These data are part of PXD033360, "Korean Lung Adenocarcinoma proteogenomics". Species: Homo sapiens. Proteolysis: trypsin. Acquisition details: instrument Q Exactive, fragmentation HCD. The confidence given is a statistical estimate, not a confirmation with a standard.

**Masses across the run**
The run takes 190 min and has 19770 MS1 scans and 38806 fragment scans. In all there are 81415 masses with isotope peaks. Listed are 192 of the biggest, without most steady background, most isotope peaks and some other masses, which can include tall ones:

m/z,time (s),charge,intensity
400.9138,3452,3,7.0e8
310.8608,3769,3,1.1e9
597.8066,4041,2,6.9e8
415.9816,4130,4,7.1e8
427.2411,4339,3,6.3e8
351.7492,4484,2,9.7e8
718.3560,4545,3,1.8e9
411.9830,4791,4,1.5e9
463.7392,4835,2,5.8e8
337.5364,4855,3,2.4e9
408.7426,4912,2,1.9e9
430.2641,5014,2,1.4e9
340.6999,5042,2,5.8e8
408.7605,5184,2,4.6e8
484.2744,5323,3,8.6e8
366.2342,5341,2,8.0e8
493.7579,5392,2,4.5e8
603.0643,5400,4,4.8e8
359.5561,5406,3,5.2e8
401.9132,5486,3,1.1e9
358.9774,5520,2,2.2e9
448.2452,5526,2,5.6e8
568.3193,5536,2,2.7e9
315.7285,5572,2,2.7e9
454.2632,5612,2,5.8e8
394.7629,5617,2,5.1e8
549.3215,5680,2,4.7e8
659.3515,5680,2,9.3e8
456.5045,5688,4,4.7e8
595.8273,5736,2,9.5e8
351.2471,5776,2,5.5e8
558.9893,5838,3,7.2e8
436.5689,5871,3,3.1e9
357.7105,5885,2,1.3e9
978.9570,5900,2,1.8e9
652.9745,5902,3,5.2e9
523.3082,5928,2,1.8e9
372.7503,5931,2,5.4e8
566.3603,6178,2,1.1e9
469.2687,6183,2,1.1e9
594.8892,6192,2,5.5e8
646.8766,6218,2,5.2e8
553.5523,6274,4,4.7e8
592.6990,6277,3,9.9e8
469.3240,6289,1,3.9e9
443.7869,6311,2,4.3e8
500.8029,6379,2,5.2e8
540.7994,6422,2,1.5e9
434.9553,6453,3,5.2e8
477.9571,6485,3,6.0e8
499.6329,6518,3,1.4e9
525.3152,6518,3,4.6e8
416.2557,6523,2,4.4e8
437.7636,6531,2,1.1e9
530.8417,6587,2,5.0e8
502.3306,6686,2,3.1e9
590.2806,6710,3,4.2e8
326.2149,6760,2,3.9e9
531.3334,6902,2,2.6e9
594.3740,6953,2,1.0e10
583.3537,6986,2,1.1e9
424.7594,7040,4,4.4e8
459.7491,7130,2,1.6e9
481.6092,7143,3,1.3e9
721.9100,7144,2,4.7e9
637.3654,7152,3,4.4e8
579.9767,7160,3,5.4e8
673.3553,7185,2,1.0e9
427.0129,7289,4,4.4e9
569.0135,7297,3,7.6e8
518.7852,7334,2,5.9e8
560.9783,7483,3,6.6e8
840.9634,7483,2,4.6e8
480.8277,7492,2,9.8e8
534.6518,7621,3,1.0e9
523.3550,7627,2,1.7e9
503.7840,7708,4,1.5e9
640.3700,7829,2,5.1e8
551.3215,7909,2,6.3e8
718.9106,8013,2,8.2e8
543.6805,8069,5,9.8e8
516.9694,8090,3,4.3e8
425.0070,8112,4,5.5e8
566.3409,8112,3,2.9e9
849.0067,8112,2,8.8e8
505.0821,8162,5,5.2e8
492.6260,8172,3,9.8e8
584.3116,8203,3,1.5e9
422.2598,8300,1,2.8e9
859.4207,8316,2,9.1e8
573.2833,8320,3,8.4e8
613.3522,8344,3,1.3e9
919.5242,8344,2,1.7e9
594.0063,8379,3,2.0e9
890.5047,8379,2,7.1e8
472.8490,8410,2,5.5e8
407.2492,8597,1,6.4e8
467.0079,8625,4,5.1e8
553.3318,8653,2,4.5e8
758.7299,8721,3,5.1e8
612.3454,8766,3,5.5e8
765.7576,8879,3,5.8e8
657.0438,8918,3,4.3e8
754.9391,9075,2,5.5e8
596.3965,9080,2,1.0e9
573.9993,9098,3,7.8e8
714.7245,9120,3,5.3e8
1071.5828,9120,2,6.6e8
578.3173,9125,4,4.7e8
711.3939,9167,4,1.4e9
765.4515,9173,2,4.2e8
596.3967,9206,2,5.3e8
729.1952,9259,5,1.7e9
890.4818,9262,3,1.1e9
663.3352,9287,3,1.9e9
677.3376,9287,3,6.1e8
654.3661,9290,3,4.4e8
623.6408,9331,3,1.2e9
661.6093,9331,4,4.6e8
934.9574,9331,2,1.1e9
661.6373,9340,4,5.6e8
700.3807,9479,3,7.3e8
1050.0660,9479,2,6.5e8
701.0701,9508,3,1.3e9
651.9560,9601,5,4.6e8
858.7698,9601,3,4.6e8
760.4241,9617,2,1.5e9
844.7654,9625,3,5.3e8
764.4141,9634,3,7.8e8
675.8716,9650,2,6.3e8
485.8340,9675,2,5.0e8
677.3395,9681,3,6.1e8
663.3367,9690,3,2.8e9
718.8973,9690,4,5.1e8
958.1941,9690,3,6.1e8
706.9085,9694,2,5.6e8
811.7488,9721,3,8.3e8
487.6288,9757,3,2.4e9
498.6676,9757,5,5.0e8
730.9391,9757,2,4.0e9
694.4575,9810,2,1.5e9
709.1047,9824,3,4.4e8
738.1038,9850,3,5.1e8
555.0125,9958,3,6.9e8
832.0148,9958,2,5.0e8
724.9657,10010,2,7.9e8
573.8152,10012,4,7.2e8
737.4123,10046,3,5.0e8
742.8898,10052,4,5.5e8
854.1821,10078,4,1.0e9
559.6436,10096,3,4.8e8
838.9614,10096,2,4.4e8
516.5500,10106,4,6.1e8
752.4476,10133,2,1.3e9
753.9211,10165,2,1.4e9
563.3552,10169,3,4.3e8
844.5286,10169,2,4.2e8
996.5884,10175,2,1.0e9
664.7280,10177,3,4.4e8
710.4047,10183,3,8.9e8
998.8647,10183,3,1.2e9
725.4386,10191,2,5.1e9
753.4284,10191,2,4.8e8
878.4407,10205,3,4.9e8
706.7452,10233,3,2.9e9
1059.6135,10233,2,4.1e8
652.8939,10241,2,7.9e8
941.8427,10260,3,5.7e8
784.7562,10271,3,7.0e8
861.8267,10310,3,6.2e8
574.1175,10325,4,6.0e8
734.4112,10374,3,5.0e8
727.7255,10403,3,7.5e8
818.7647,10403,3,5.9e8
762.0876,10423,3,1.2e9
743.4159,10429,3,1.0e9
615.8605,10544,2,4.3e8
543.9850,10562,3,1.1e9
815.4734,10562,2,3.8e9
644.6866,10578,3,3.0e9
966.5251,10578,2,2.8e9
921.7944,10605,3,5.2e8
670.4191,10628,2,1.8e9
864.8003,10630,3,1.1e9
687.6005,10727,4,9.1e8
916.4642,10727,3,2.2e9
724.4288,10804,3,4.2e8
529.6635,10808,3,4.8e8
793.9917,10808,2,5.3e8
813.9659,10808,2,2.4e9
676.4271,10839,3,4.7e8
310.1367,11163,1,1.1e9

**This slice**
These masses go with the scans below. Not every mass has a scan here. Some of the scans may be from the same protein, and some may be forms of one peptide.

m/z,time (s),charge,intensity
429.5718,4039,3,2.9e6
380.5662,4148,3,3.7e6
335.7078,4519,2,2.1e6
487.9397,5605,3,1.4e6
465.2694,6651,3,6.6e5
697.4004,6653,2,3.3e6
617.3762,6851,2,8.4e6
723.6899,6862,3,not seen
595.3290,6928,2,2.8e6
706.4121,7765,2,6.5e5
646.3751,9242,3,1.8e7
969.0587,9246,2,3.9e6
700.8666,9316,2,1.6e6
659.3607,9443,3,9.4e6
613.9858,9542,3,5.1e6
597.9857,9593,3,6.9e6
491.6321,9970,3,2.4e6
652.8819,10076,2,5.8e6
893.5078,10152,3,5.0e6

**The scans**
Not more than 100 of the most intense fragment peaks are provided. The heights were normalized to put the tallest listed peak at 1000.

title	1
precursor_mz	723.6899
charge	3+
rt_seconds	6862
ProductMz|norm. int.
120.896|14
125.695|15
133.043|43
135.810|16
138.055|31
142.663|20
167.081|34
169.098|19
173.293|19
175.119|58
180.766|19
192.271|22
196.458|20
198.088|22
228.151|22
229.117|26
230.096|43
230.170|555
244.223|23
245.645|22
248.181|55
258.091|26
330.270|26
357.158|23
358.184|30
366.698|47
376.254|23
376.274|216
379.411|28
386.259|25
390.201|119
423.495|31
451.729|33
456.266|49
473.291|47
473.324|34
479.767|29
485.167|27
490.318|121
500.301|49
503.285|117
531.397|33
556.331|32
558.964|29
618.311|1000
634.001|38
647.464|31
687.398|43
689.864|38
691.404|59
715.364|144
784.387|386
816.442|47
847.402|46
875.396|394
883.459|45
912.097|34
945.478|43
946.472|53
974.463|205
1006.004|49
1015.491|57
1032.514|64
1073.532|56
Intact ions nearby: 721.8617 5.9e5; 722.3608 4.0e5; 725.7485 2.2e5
Sequence: [+229.1629]-C[+57.0215]LDPC[+57.0215]VVSEENM[+15.9949]NK[+229.1629]
Chance of being right: 0.90
From: Complement factor H-related protein 5 (CFHR5, Q9BXR6)
Labelled peaks:
133.04,immonium C(cam)
229.12,internal-LD
230.10,internal-PC[+57.0215]-CO
230.17,intact tag
258.09,internal-PC[+57.0215]
357.16,internal-PC[+57.0215]V
376.27,y1
390.20,b1
473.29,y2-NH3
490.32,y2
503.29,b2
618.31,b3
687.40,y4-CH4SO
715.36,b4
816.44,y5-CH4SO
847.40,a5
875.40,b5
945.48,y6-CH4SO
946.47,a6
974.46,b6
1032.51,y7-CH4SO
1073.53,b7

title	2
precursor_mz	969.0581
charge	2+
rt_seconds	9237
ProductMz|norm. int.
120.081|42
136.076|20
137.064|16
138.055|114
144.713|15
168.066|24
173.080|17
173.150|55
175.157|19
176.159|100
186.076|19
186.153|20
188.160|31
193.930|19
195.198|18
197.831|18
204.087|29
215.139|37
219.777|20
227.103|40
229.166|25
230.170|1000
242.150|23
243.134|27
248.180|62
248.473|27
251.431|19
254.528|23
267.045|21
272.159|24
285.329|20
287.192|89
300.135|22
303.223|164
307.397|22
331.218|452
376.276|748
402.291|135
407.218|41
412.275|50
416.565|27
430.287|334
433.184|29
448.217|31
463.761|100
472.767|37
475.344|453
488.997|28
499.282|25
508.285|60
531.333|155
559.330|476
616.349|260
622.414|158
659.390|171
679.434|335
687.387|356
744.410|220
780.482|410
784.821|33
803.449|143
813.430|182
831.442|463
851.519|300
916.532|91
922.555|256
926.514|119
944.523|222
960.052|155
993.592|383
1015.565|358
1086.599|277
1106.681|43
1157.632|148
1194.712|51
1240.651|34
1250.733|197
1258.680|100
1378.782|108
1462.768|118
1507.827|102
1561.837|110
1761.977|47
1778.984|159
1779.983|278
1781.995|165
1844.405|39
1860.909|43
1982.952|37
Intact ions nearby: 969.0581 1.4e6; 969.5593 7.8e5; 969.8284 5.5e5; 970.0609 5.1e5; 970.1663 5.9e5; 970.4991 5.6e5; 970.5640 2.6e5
Sequence: [+229.1629]-TVEGAGSIAAATGFVK[+229.1629]
Chance of being right: 0.99
From: Alpha-synuclein (SNCA, P37840)
Labelled peaks:
120.08,immonium F
230.17,intact tag
272.16,internal-SIA
303.22,a1
331.22,b1
376.28,y1
402.29,a2
412.28,b2-H2O
430.29,b2
475.34,y2
531.33,a3
559.33,b3
616.35,b4
622.41,y3
659.39,a5
679.43,y4
687.39,b5
744.41,b6
780.48,y5
803.45,a7
813.43,b7-H2O
831.44,b7
851.52,y6
916.53,a8
922.56,y7
926.51,b8-H2O
944.52,b8
960.05,parent-H2O²⁺
993.59,y8
1015.57,b9
1086.60,b10
1106.68,y9
1157.63,b11
1250.73,y11
1258.68,b12
1378.78,y13
1462.77,b14
1507.83,y14
1561.84,b15

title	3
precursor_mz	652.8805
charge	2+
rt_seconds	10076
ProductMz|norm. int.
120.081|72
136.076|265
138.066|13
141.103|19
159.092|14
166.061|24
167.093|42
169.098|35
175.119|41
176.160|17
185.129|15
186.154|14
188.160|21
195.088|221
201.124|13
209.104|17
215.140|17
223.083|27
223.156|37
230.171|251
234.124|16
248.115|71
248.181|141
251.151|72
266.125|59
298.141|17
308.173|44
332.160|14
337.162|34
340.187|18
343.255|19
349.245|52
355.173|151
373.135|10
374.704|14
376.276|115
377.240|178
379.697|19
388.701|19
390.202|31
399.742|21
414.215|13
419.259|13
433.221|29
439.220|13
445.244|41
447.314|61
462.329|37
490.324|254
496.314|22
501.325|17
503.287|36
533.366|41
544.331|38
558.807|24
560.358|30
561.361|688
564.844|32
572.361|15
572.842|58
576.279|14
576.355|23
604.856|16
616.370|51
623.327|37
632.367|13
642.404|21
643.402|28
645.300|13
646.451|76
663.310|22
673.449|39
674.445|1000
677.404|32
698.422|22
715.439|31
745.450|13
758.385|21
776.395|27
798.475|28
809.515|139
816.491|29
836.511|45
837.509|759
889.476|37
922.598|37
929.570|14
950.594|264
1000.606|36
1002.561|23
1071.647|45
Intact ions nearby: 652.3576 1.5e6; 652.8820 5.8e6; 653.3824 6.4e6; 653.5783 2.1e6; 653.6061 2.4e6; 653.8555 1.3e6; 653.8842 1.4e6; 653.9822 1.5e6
Sequence: [+229.1629]-FLALYLHGAA
Chance of being right: 0.99
From: Large ribosomal subunit protein mL37 (MRPL37, Q9BZE1)
Labelled peaks:
120.08,immonium F
136.08,immonium Y
167.09,internal-HG-CO
185.13,internal-LA
195.09,internal-HG
223.16,internal-LH-CO
230.17,intact tag
251.15,internal-LH
266.13,internal-HGA
308.17,internal-LHG
337.16,y4-H2O
349.25,a1
355.17,y4
377.24,b1
414.22,internal-YLH
462.33,a2
490.32,b2
533.37,a3
544.33,b7²⁺
561.36,b3
572.84,b8²⁺
646.45,a4
674.45,b4
809.52,a5
837.51,b5
922.60,a6
950.59,b6

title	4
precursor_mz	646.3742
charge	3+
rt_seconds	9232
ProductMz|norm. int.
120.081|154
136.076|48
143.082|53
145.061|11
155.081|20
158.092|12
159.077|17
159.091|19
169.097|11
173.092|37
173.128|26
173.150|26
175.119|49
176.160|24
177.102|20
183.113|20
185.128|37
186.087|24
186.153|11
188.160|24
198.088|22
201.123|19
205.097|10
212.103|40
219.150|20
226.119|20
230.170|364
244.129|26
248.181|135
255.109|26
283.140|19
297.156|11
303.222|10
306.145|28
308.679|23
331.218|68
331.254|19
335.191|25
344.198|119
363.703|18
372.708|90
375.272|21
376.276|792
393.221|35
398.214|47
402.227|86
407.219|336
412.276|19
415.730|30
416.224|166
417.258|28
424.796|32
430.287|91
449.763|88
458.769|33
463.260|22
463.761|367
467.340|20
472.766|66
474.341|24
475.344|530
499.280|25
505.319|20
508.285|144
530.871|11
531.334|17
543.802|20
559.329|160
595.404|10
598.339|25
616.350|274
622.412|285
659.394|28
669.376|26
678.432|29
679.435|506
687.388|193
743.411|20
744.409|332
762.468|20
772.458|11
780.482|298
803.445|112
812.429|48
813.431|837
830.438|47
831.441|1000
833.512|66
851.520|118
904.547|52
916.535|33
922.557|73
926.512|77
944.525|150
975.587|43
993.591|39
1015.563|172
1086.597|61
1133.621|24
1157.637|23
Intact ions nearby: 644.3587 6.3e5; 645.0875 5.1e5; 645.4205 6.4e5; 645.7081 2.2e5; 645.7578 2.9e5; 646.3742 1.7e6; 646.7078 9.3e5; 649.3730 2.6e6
The same neutral mass as scan 2, in a different charge state and at about the same time. The peaks in common include scan 2's y1, y2, y3, y4, y5, y6, y7 and y8.
Sequence: [+229.1629]-TVEGAGSIAAATGFVK[+229.1629]
Chance of being right: 0.99
From: Alpha-synuclein (SNCA, P37840)
Labelled peaks:
120.08,immonium F
143.08,internal-AA
145.06,internal-GS
155.08,internal-AT-H2O
159.08,internal-TG
173.09,internal-AT
173.13,internal-SI-CO
177.10,internal-GF-CO
183.11,internal-SI-H2O
185.13,internal-IA
186.09,internal-GAG
201.12,internal-SI
205.10,internal-GF
226.12,internal-AAT-H2O
230.17,intact tag
244.13,internal-AAT
303.22,a1
306.15,internal-TGF
331.22,b1
376.28,y1
412.28,b2-H2O
417.26,y6-H2O²⁺
430.29,b2
475.34,y2
531.33,a3
559.33,b3
598.34,b4-H2O
616.35,b4
622.41,y3
659.39,a5
669.38,b5-H2O
679.44,y4
687.39,b5
744.41,b6
762.47,y5-H2O
780.48,y5
803.45,a7
813.43,b7-H2O
831.44,b7
833.51,y6-H2O
851.52,y6
904.55,y7-H2O
916.54,a8
922.56,y7
926.51,b8-H2O
944.53,b8
975.59,y8-H2O
993.59,y8
1015.56,b9
1086.60,b10
1157.64,b11

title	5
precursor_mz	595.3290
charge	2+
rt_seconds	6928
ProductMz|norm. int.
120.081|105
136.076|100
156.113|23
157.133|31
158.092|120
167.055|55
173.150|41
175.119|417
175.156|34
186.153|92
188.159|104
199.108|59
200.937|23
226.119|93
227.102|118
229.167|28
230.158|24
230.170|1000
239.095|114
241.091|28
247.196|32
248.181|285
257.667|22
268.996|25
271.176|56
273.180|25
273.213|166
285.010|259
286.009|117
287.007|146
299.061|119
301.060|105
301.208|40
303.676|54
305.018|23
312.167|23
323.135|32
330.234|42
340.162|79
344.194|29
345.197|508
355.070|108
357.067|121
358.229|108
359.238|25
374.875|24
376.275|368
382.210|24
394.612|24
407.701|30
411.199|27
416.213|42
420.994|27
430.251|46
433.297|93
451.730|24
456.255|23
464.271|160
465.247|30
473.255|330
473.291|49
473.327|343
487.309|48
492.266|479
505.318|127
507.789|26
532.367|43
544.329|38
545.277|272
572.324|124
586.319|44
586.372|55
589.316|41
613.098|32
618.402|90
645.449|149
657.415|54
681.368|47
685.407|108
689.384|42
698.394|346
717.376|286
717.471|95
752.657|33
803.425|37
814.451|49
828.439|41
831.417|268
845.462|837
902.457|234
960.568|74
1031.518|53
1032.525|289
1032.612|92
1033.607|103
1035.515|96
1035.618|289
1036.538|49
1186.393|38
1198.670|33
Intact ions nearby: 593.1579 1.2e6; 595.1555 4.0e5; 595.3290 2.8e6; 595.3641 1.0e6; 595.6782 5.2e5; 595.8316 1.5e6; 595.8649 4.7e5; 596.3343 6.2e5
Sequence: [+229.1629]-DFPQNAIR
Chance of being right: 0.99
From: Thioredoxin-related transmembrane protein 1 (TMX1, Q9H3N1)
Labelled peaks:
120.08,immonium F
158.09,y1-NH3
175.12,y1
230.17,intact tag
271.18,y2-NH3
340.16,internal-PQN
345.20,b1
359.24,y3
411.20,internal-PQNA
456.26,y4-NH3
464.27,a2
492.27,b2
586.32,parent-H2O²⁺
589.32,b3
681.37,y6-NH3
689.38,a4
698.39,y6
717.38,b4
803.43,a5
828.44,y7-NH3
831.42,b5
845.46,y7
902.46,b6

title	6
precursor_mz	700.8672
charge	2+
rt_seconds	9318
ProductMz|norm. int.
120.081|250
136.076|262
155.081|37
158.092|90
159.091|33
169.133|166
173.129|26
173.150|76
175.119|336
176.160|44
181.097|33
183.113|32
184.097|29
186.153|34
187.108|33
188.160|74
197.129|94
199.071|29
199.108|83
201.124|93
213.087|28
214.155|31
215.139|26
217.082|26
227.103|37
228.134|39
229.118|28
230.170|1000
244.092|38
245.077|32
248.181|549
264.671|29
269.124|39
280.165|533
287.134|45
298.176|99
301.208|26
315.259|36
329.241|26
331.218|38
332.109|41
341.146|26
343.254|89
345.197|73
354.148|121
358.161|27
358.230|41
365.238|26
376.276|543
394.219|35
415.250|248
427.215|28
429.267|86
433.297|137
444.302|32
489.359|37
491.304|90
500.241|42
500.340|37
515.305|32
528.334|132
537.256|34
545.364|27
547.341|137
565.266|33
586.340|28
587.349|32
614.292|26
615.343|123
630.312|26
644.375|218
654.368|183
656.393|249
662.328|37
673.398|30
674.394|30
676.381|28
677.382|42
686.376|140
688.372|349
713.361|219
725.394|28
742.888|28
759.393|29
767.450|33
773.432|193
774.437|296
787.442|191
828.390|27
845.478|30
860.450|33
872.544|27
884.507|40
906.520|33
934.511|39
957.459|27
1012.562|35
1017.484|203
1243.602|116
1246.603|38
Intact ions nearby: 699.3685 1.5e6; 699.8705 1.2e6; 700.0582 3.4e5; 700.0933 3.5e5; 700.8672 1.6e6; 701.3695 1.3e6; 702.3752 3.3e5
Sequence: [+229.1629]-TLEDVFYER
Chance of being right: 0.99
From: V-type proton ATPase subunit d 2 (ATP6V0D2, Q8N8Y2)
Labelled peaks:
120.08,immonium F
136.08,immonium Y
158.09,y1-NH3
175.12,y1
230.17,intact tag
287.13,y2-NH3
331.22,b1
444.30,b2
614.29,y4
688.37,b4
713.36,y5
787.44,b5
828.39,y6
906.52,a6
934.51,b6

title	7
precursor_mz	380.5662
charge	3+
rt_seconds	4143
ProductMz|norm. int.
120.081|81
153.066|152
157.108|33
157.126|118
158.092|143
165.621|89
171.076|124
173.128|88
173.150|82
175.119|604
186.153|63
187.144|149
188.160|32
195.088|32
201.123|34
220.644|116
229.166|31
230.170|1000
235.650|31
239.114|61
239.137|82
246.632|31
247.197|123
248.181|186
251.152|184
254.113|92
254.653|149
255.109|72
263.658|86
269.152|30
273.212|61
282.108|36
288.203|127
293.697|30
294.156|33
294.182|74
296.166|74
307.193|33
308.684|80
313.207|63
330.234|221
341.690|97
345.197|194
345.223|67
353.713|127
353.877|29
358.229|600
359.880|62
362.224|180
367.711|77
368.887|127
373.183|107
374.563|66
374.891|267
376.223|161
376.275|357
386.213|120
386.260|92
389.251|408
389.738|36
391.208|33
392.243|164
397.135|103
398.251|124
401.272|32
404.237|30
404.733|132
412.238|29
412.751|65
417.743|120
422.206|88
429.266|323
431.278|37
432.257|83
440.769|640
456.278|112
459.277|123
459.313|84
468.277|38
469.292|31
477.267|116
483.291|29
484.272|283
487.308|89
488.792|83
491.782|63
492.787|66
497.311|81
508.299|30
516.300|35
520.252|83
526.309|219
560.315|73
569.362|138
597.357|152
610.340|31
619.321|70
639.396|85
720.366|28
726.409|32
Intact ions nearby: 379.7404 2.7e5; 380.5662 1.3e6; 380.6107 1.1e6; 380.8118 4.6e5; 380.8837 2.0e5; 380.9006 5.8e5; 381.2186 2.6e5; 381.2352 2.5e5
Sequence: [+229.1629]-DRLHTIR
Chance of being right: 0.99
From: Amyloid beta precursor like protein 2 (APLP2, Q06481)
Labelled peaks:
157.11,y1-H2O
158.09,y1-NH3
175.12,y1
230.17,intact tag
251.15,b2²⁺
254.65,y4-H2O²⁺
263.66,y4²⁺
288.20,y2
345.20,b1
367.71,b4-NH3²⁺
374.56,parent-H2O³⁺
374.89,parent-NH3³⁺
376.22,b4²⁺
389.25,y3
389.74,y6-NH3²⁺
398.25,y6²⁺
417.74,b5-H2O²⁺
483.29,b6²⁺
484.27,b2-NH3
508.30,y4-H2O
526.31,y4
597.36,b3-NH3
639.40,y5

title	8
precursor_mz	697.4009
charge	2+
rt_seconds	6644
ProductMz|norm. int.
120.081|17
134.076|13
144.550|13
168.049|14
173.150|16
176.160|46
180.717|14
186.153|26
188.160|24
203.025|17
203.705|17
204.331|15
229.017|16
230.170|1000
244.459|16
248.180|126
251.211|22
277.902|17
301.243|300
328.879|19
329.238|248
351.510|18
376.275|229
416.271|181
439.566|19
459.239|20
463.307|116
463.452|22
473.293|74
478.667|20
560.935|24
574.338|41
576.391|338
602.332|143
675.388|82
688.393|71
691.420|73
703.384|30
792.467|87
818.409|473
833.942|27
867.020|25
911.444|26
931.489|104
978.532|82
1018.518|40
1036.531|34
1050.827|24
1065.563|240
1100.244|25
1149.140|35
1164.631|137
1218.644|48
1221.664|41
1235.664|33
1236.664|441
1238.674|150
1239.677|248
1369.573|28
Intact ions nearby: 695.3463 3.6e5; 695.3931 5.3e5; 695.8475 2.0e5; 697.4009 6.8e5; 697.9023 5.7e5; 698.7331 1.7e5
Sequence: [+229.1629]-VSGETDLSK[+229.1629]
Chance of being right: 0.99
From: Inositol monophosphatase 2 (IMPA2, O14732)
Labelled peaks:
230.17,intact tag
301.24,a1
329.24,b1
376.28,y1
416.27,b2
463.31,y2
473.29,b3
574.34,a4
576.39,y3
602.33,b4
675.39,a5
688.39,parent-H2O²⁺
691.42,y4
703.38,b5
792.47,y5
818.41,b6
931.49,b7
978.53,y7
1018.52,b8
1065.56,y8

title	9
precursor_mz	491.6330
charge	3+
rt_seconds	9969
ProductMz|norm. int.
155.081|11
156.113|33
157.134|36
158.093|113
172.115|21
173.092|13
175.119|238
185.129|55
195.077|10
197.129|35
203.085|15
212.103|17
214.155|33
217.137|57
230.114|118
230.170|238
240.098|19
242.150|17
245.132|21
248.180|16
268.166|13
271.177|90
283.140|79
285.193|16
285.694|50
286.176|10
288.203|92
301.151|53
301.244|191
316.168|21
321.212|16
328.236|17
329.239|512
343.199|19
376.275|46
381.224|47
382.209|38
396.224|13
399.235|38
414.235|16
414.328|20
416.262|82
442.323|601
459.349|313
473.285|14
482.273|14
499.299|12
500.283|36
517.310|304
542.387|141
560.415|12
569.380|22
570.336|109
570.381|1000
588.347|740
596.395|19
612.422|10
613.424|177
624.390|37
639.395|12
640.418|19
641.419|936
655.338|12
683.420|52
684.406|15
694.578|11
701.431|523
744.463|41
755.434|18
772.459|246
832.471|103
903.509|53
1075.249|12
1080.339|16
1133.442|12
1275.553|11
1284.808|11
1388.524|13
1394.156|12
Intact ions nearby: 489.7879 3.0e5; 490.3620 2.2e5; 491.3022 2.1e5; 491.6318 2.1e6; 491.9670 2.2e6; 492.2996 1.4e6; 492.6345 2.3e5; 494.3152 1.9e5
Sequence: [+229.1629]-VLQAMLATQLR
Chance of being right: 0.99
From: Glypican-1 (GPC1, P35052)
Labelled peaks:
155.08,internal-AT-H2O
157.13,internal-LA-CO
158.09,y1-NH3
173.09,internal-AT
175.12,y1
185.13,internal-LA
203.09,internal-AM
212.10,internal-TQ-H2O
214.16,internal-LQ-CO
217.14,internal-ML-CO
230.11,internal-TQ
230.17,intact tag
242.15,internal-LQ
245.13,internal-ML
268.17,internal-LAT-H2O
271.18,y2-NH3
283.14,internal-ATQ-H2O
286.18,internal-LAT
288.20,y2
301.15,internal-ATQ
301.24,a1
316.17,internal-AML
329.24,b1
343.20,internal-TQL
399.24,y3-NH3
414.24,internal-LATQ
414.33,a2
416.26,y3
442.32,b2
499.30,y4-H2O
500.28,y4-NH3
517.31,y4
542.39,a3
570.34,y5-H2O
570.38,b3
588.35,y5
613.42,a4
624.39,b4-NH3
641.42,b4
683.42,y6-H2O
684.41,y6-NH3
701.43,y6
744.46,a5
755.43,b5-NH3
772.46,b5
832.47,y7
903.51,y8

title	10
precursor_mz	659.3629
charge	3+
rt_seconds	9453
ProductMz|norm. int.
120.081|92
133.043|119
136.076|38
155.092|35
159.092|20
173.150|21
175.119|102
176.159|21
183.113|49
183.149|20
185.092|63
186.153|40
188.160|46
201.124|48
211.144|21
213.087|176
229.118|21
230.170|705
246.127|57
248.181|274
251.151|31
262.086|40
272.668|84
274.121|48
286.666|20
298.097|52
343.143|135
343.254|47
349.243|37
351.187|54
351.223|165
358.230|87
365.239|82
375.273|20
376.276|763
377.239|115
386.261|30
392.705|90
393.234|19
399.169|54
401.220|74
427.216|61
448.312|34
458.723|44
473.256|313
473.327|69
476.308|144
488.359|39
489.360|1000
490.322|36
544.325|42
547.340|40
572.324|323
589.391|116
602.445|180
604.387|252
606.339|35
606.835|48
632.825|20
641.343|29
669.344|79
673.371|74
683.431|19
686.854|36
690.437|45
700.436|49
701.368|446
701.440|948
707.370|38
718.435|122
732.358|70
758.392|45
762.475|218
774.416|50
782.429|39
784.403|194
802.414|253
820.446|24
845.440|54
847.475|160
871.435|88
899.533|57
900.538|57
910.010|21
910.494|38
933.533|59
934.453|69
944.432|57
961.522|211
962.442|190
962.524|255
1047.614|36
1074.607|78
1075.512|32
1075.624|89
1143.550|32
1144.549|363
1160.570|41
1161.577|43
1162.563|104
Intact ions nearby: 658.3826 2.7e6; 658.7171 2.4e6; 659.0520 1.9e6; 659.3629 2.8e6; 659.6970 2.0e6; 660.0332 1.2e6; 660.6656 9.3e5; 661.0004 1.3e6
Sequence: [+229.1629]-QDVETC[+57.0215]LSIPDIK[+229.1629]
Chance of being right: 0.99
From: ADP-ribosylation factor-related protein 1 (ARFRP1, Q13795)
Labelled peaks:
133.04,immonium C(cam)
183.11,internal-LS-H2O
183.15,internal-IP-CO
185.09,internal-PD-CO
201.12,internal-LS
211.14,internal-IP
213.09,internal-PD
229.12,internal-VE
230.17,intact tag
246.13,internal-C[+57.0215]L-CO
262.09,internal-TC[+57.0215]
274.12,internal-C[+57.0215]L
351.22,y4²⁺
358.23,b1
376.28,y1
473.26,b2
489.36,y2
544.33,a3
572.32,b3
604.39,y3
673.37,a4
683.43,y4-H2O
701.37,b4
701.44,y4
774.42,a5
784.40,b5-H2O
802.41,b5
934.45,a6
944.43,b6-H2O
962.44,b6
1144.55,b8-H2O
1162.56,b8
Probable second peptide in the scan: [+229.1629]-FVIEENLHC[+57.0215]IIK[+229.1629] (3+), giving b2 476.31, b3 589.39, y3 602.45, b4 718.44, y4 762.48, b5 847.48, y5 899.53, b6 961.52, b7 1074.61

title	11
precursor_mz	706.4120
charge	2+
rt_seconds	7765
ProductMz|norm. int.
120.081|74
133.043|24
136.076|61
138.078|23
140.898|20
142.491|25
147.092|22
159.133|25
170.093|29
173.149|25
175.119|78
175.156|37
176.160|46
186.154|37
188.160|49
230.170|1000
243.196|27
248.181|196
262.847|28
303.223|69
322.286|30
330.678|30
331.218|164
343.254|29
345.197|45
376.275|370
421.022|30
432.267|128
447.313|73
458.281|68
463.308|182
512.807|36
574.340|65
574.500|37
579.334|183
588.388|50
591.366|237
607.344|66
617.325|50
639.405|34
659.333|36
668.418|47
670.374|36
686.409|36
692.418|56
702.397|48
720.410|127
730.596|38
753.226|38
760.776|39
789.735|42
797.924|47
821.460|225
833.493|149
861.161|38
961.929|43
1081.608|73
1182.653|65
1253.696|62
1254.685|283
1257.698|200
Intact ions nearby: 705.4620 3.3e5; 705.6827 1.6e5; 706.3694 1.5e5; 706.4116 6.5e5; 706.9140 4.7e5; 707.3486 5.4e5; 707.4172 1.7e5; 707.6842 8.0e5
Sequence: [+229.1629]-TTFLEQSK[+229.1629]
Chance of being right: 0.99
From: ADP-ribosylation factor-related protein 1 (ARFRP1, Q13795)
Labelled peaks:
120.08,immonium F
230.17,intact tag
303.22,a1
331.22,b1
376.28,y1
432.27,b2
463.31,y2
574.34,y3-NH3
579.33,b3
591.37,y3
692.42,b4
702.40,y4-H2O
720.41,y4
821.46,b5
833.49,y5
1081.61,y7

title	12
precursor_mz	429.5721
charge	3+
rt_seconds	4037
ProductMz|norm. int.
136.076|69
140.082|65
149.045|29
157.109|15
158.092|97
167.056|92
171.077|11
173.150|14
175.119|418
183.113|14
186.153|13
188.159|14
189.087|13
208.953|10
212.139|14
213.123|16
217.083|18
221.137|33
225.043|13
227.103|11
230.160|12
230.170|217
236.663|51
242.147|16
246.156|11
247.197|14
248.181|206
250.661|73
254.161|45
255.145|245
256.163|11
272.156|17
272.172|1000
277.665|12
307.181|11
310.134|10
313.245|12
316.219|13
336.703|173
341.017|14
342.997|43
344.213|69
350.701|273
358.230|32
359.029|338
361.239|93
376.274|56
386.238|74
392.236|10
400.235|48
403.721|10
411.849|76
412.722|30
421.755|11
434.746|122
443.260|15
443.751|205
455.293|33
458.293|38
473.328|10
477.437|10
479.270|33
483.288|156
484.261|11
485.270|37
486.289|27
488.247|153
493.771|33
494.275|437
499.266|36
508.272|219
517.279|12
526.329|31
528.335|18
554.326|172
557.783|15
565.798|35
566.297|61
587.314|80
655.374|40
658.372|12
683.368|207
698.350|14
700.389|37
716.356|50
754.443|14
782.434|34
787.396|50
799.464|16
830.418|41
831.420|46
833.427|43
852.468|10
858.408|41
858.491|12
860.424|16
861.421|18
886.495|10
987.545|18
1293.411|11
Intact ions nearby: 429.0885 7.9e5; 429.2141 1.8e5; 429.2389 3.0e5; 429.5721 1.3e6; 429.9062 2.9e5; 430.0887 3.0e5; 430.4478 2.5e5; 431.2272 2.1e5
Sequence: [+229.1629]-NRAEVSQ[+0.9840]PR
Chance of being right: 0.99
From: Ubiquitin-like modifier-activating enzyme 1 (UBA1, P22314)
Labelled peaks:
157.11,y1-H2O
158.09,y1-NH3
175.12,y1
189.09,internal-SQ[+0.9840]-CO
217.08,internal-SQ[+0.9840]
227.10,internal-Q[+0.9840]P
230.17,intact tag
242.15,b2-NH3²⁺
250.66,b2²⁺
254.16,y2-H2O
255.15,y2-NH3
272.17,y2
277.67,b3-NH3²⁺
316.22,a1
344.21,b1
350.70,b4²⁺
400.24,b5²⁺
434.75,b6-H2O²⁺
443.75,b6²⁺
483.29,b2-NH3
488.25,y4
499.27,b7-H2O²⁺
508.27,b7²⁺
554.33,b3-NH3
587.31,y5
683.37,b4-NH3
698.35,y6-H2O
700.39,b4
716.36,y6
782.43,b5-NH3
787.40,y7
799.46,b5
886.50,b6

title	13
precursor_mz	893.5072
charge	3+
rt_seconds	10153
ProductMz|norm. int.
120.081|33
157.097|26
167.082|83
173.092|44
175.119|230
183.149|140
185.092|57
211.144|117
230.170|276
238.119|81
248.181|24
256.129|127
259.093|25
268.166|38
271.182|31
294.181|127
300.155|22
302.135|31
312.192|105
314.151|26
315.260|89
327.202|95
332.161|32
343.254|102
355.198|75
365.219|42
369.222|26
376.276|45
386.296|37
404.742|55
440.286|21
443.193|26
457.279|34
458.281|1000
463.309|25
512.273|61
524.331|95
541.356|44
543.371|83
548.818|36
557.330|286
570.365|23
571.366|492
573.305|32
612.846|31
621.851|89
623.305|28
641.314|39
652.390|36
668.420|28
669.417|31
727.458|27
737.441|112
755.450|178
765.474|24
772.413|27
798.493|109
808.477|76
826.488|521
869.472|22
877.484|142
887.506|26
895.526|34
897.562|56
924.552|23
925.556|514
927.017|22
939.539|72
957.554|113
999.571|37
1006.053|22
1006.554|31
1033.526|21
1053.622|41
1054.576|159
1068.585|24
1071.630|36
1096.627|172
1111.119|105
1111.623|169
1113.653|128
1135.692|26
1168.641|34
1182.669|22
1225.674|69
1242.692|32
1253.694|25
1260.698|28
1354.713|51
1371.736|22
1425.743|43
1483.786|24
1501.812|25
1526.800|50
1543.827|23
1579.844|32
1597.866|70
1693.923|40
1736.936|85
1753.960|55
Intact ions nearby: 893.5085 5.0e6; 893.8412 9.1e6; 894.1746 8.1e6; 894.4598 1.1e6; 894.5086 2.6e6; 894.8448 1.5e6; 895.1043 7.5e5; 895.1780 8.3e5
Sequence: [+229.1629]-LDIPSAVPLTAEEPSFLQPLRR
Chance of being right: 0.99
From: Inactive rhomboid protein 1 (RHBDF1, Q96CC6)
Labelled peaks:
120.08,immonium F
157.10,internal-PS-CO
167.08,internal-PS-H2O
173.09,internal-TA
175.12,y1
183.15,internal-IP-CO
185.09,internal-PS
211.14,internal-IP
230.17,intact tag
238.12,internal-PSA-H2O
256.13,internal-PSA
259.09,internal-EE
268.17,internal-AVP
271.18,y4²⁺
294.18,internal-PLT-H2O
302.14,internal-TAE
312.19,internal-PLT
314.15,internal-PSF-H2O
315.26,a1
332.16,internal-PSF
343.25,b1
355.20,internal-PSAV
458.28,b2
512.27,internal-PLTAE
524.33,y4-NH3
541.36,y4
543.37,a3
548.82,y9-NH3²⁺
557.33,y9²⁺
571.37,b3
573.31,internal-PSFLQ
612.85,y10-H2O²⁺
621.85,y10²⁺
641.31,internal-PLTAEE
652.39,y5-NH3
668.42,b4
669.42,y5
727.46,a5
737.44,b5-H2O
755.45,b5
765.47,y6-NH3
772.41,y13²⁺
798.49,a6
808.48,b6-H2O
826.49,b6
877.48,y15²⁺
887.51,parent-H2O³⁺
897.56,a7
925.56,b7
927.02,y16²⁺
999.57,y8-NH3
1006.05,y18²⁺
1006.55,y18²⁺ isotope
1054.58,y19²⁺
1096.63,y9-NH3
1111.12,y20²⁺
1111.62,y20²⁺ isotope
1113.65,y9
1135.69,b9
1168.64,y21²⁺
1225.67,y10-NH3
1242.69,y10
1354.71,y11-NH3
1371.74,y11
1425.74,y12-NH3
1526.80,y13-NH3
1543.83,y13
1736.94,y15-NH3
1753.96,y15

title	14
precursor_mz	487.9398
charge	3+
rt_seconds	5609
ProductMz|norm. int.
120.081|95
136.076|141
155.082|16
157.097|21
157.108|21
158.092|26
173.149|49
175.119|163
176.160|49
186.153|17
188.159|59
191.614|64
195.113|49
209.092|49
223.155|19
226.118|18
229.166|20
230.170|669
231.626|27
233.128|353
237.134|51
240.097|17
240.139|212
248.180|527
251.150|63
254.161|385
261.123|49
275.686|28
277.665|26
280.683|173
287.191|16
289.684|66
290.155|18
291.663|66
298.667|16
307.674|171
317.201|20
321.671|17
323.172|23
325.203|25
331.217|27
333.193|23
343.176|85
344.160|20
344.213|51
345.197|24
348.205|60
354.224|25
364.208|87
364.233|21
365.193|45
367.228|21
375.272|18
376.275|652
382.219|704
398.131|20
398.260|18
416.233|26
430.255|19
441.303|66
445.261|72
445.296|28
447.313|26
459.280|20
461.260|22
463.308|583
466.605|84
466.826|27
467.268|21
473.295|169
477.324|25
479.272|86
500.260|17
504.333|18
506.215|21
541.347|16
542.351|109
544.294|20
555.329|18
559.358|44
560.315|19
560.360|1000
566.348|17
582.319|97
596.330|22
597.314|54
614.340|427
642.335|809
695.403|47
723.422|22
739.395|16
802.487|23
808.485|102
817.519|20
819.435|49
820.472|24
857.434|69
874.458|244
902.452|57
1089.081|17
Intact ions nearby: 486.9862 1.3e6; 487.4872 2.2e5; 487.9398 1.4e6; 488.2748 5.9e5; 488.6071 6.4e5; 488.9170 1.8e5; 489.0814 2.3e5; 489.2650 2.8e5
Sequence: RPQPYPYPSK[+229.1629]
Chance of being right: 0.99
From: Thioredoxin-related transmembrane protein 1 (TMX1, Q9H3N1)
Labelled peaks:
136.08,immonium Y
191.61,b3²⁺
223.16,y2-H2O²⁺
226.12,internal-PQ
230.17,intact tag
231.63,b4-NH3²⁺
233.13,internal-PY-CO
237.13,b2-NH3
240.14,b4²⁺
254.16,b2
261.12,internal-PY
280.68,y3²⁺
321.67,b5²⁺
323.17,internal-PQP
354.22,a3
364.21,b3-H2O
365.19,b3-NH3
376.28,y1
382.22,b3
445.30,y2-H2O
461.26,b4-H2O
463.31,y2
479.27,b4
500.26,b8²⁺
542.35,y3-H2O
560.36,y3
614.34,a5
642.34,b5
723.42,y4
739.40,b6
820.47,y5
874.46,a7
902.45,b7

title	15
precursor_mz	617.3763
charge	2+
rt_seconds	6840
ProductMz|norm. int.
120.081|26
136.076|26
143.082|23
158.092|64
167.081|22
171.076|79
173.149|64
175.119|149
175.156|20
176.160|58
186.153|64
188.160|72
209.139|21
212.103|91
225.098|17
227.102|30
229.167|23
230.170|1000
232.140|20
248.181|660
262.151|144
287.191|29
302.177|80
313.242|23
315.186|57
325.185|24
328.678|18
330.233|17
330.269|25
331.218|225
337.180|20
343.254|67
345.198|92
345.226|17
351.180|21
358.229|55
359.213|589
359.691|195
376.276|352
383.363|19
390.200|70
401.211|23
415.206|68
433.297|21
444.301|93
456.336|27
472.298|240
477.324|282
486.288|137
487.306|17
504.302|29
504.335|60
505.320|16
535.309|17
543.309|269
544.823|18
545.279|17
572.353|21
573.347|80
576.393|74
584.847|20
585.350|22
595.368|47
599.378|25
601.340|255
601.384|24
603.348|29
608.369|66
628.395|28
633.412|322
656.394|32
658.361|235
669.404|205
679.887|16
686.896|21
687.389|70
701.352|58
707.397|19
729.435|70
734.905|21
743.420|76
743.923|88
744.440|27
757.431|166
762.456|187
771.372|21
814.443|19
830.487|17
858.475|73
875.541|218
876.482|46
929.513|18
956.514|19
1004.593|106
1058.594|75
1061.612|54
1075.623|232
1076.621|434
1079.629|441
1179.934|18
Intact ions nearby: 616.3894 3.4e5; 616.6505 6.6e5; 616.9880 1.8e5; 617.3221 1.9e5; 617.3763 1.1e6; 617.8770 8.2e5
Sequence: [+229.1629]-EIEGVTK[+229.1629]
Chance of being right: 0.99
From: Exocyst complex component 4 (EXOC4, Q96A65)
Labelled peaks:
230.17,intact tag
331.22,a1
359.21,b1
376.28,y1
444.30,a2
472.30,b2
477.32,y2
573.35,a3
576.39,y3
601.34,b3
608.37,parent-H2O²⁺
633.41,y4
658.36,b4
729.44,a5
744.44,y5-H2O
757.43,b5
762.46,y5
830.49,a6
858.48,b6
875.54,y6

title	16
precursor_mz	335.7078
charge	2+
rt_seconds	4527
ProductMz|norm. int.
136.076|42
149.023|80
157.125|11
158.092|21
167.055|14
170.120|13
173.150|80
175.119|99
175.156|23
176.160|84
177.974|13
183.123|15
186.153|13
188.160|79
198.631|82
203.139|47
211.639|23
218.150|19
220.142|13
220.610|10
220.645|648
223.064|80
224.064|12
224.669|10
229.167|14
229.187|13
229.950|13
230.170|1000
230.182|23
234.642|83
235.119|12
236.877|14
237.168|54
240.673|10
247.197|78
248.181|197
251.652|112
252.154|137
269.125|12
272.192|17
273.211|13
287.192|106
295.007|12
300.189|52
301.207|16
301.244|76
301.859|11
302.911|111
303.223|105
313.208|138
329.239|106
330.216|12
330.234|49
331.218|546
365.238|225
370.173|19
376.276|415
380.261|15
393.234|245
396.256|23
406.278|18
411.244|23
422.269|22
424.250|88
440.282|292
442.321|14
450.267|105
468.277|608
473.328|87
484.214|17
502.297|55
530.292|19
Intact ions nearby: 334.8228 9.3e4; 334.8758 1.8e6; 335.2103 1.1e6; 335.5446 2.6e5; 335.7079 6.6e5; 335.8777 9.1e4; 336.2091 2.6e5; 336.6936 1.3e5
Sequence: unknown

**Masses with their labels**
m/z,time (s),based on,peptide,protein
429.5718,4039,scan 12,[+229.1629]-NRAEVSQ[+0.9840]PR,UBA1
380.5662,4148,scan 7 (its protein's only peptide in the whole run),[+229.1629]-DRLHTIR,APLP2 (rests on one peptide)
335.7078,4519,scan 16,not assigned,-
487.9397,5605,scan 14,RPQPYPYPSK[+229.1629],TMX1
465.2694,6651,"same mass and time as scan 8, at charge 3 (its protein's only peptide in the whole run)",[+229.1629]-VSGETDLSK[+229.1629],IMPA2 (rests on one peptide)
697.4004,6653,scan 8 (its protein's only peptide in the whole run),[+229.1629]-VSGETDLSK[+229.1629],IMPA2 (rests on one peptide)
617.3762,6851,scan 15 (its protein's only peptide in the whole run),[+229.1629]-EIEGVTK[+229.1629],EXOC4 (rests on one peptide)
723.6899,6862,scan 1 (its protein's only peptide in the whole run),[+229.1629]-C[+57.0215]LDPC[+57.0215]VVSEENM[+15.9949]NK[+229.1629],CFHR5 (rests on one peptide)
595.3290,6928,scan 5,[+229.1629]-DFPQNAIR,TMX1
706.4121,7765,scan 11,[+229.1629]-TTFLEQSK[+229.1629],ARFRP1
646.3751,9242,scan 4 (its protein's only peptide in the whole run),[+229.1629]-TVEGAGSIAAATGFVK[+229.1629],SNCA (rests on one peptide)
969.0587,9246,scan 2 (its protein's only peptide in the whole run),[+229.1629]-TVEGAGSIAAATGFVK[+229.1629],SNCA (rests on one peptide)
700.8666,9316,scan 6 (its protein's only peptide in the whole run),[+229.1629]-TLEDVFYER,ATP6V0D2 (rests on one peptide)
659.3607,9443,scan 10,[+229.1629]-QDVETC[+57.0215]LSIPDIK[+229.1629],ARFRP1
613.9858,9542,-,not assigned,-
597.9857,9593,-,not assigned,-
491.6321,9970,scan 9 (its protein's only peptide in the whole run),[+229.1629]-VLQAMLATQLR,GPC1 (rests on one peptide)
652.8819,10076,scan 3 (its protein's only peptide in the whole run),[+229.1629]-FLALYLHGAA,MRPL37 (rests on one peptide)
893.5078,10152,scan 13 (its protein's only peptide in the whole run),[+229.1629]-LDIPSAVPLTAEEPSFLQPLRR,RHBDF1 (rests on one peptide)

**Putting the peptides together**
- Scans 5 and 14: 2 peptides of Thioredoxin-related transmembrane protein 1 (TMX1, Q9H3N1). These scans cover residues 213-222 and 260-267 of its 280 residues.
- Scans 10 and 11: 2 peptides of ADP-ribosylation factor-related protein 1 (ARFRP1, Q13795). These scans cover residues 31-38 and 136-148 of its 201 residues.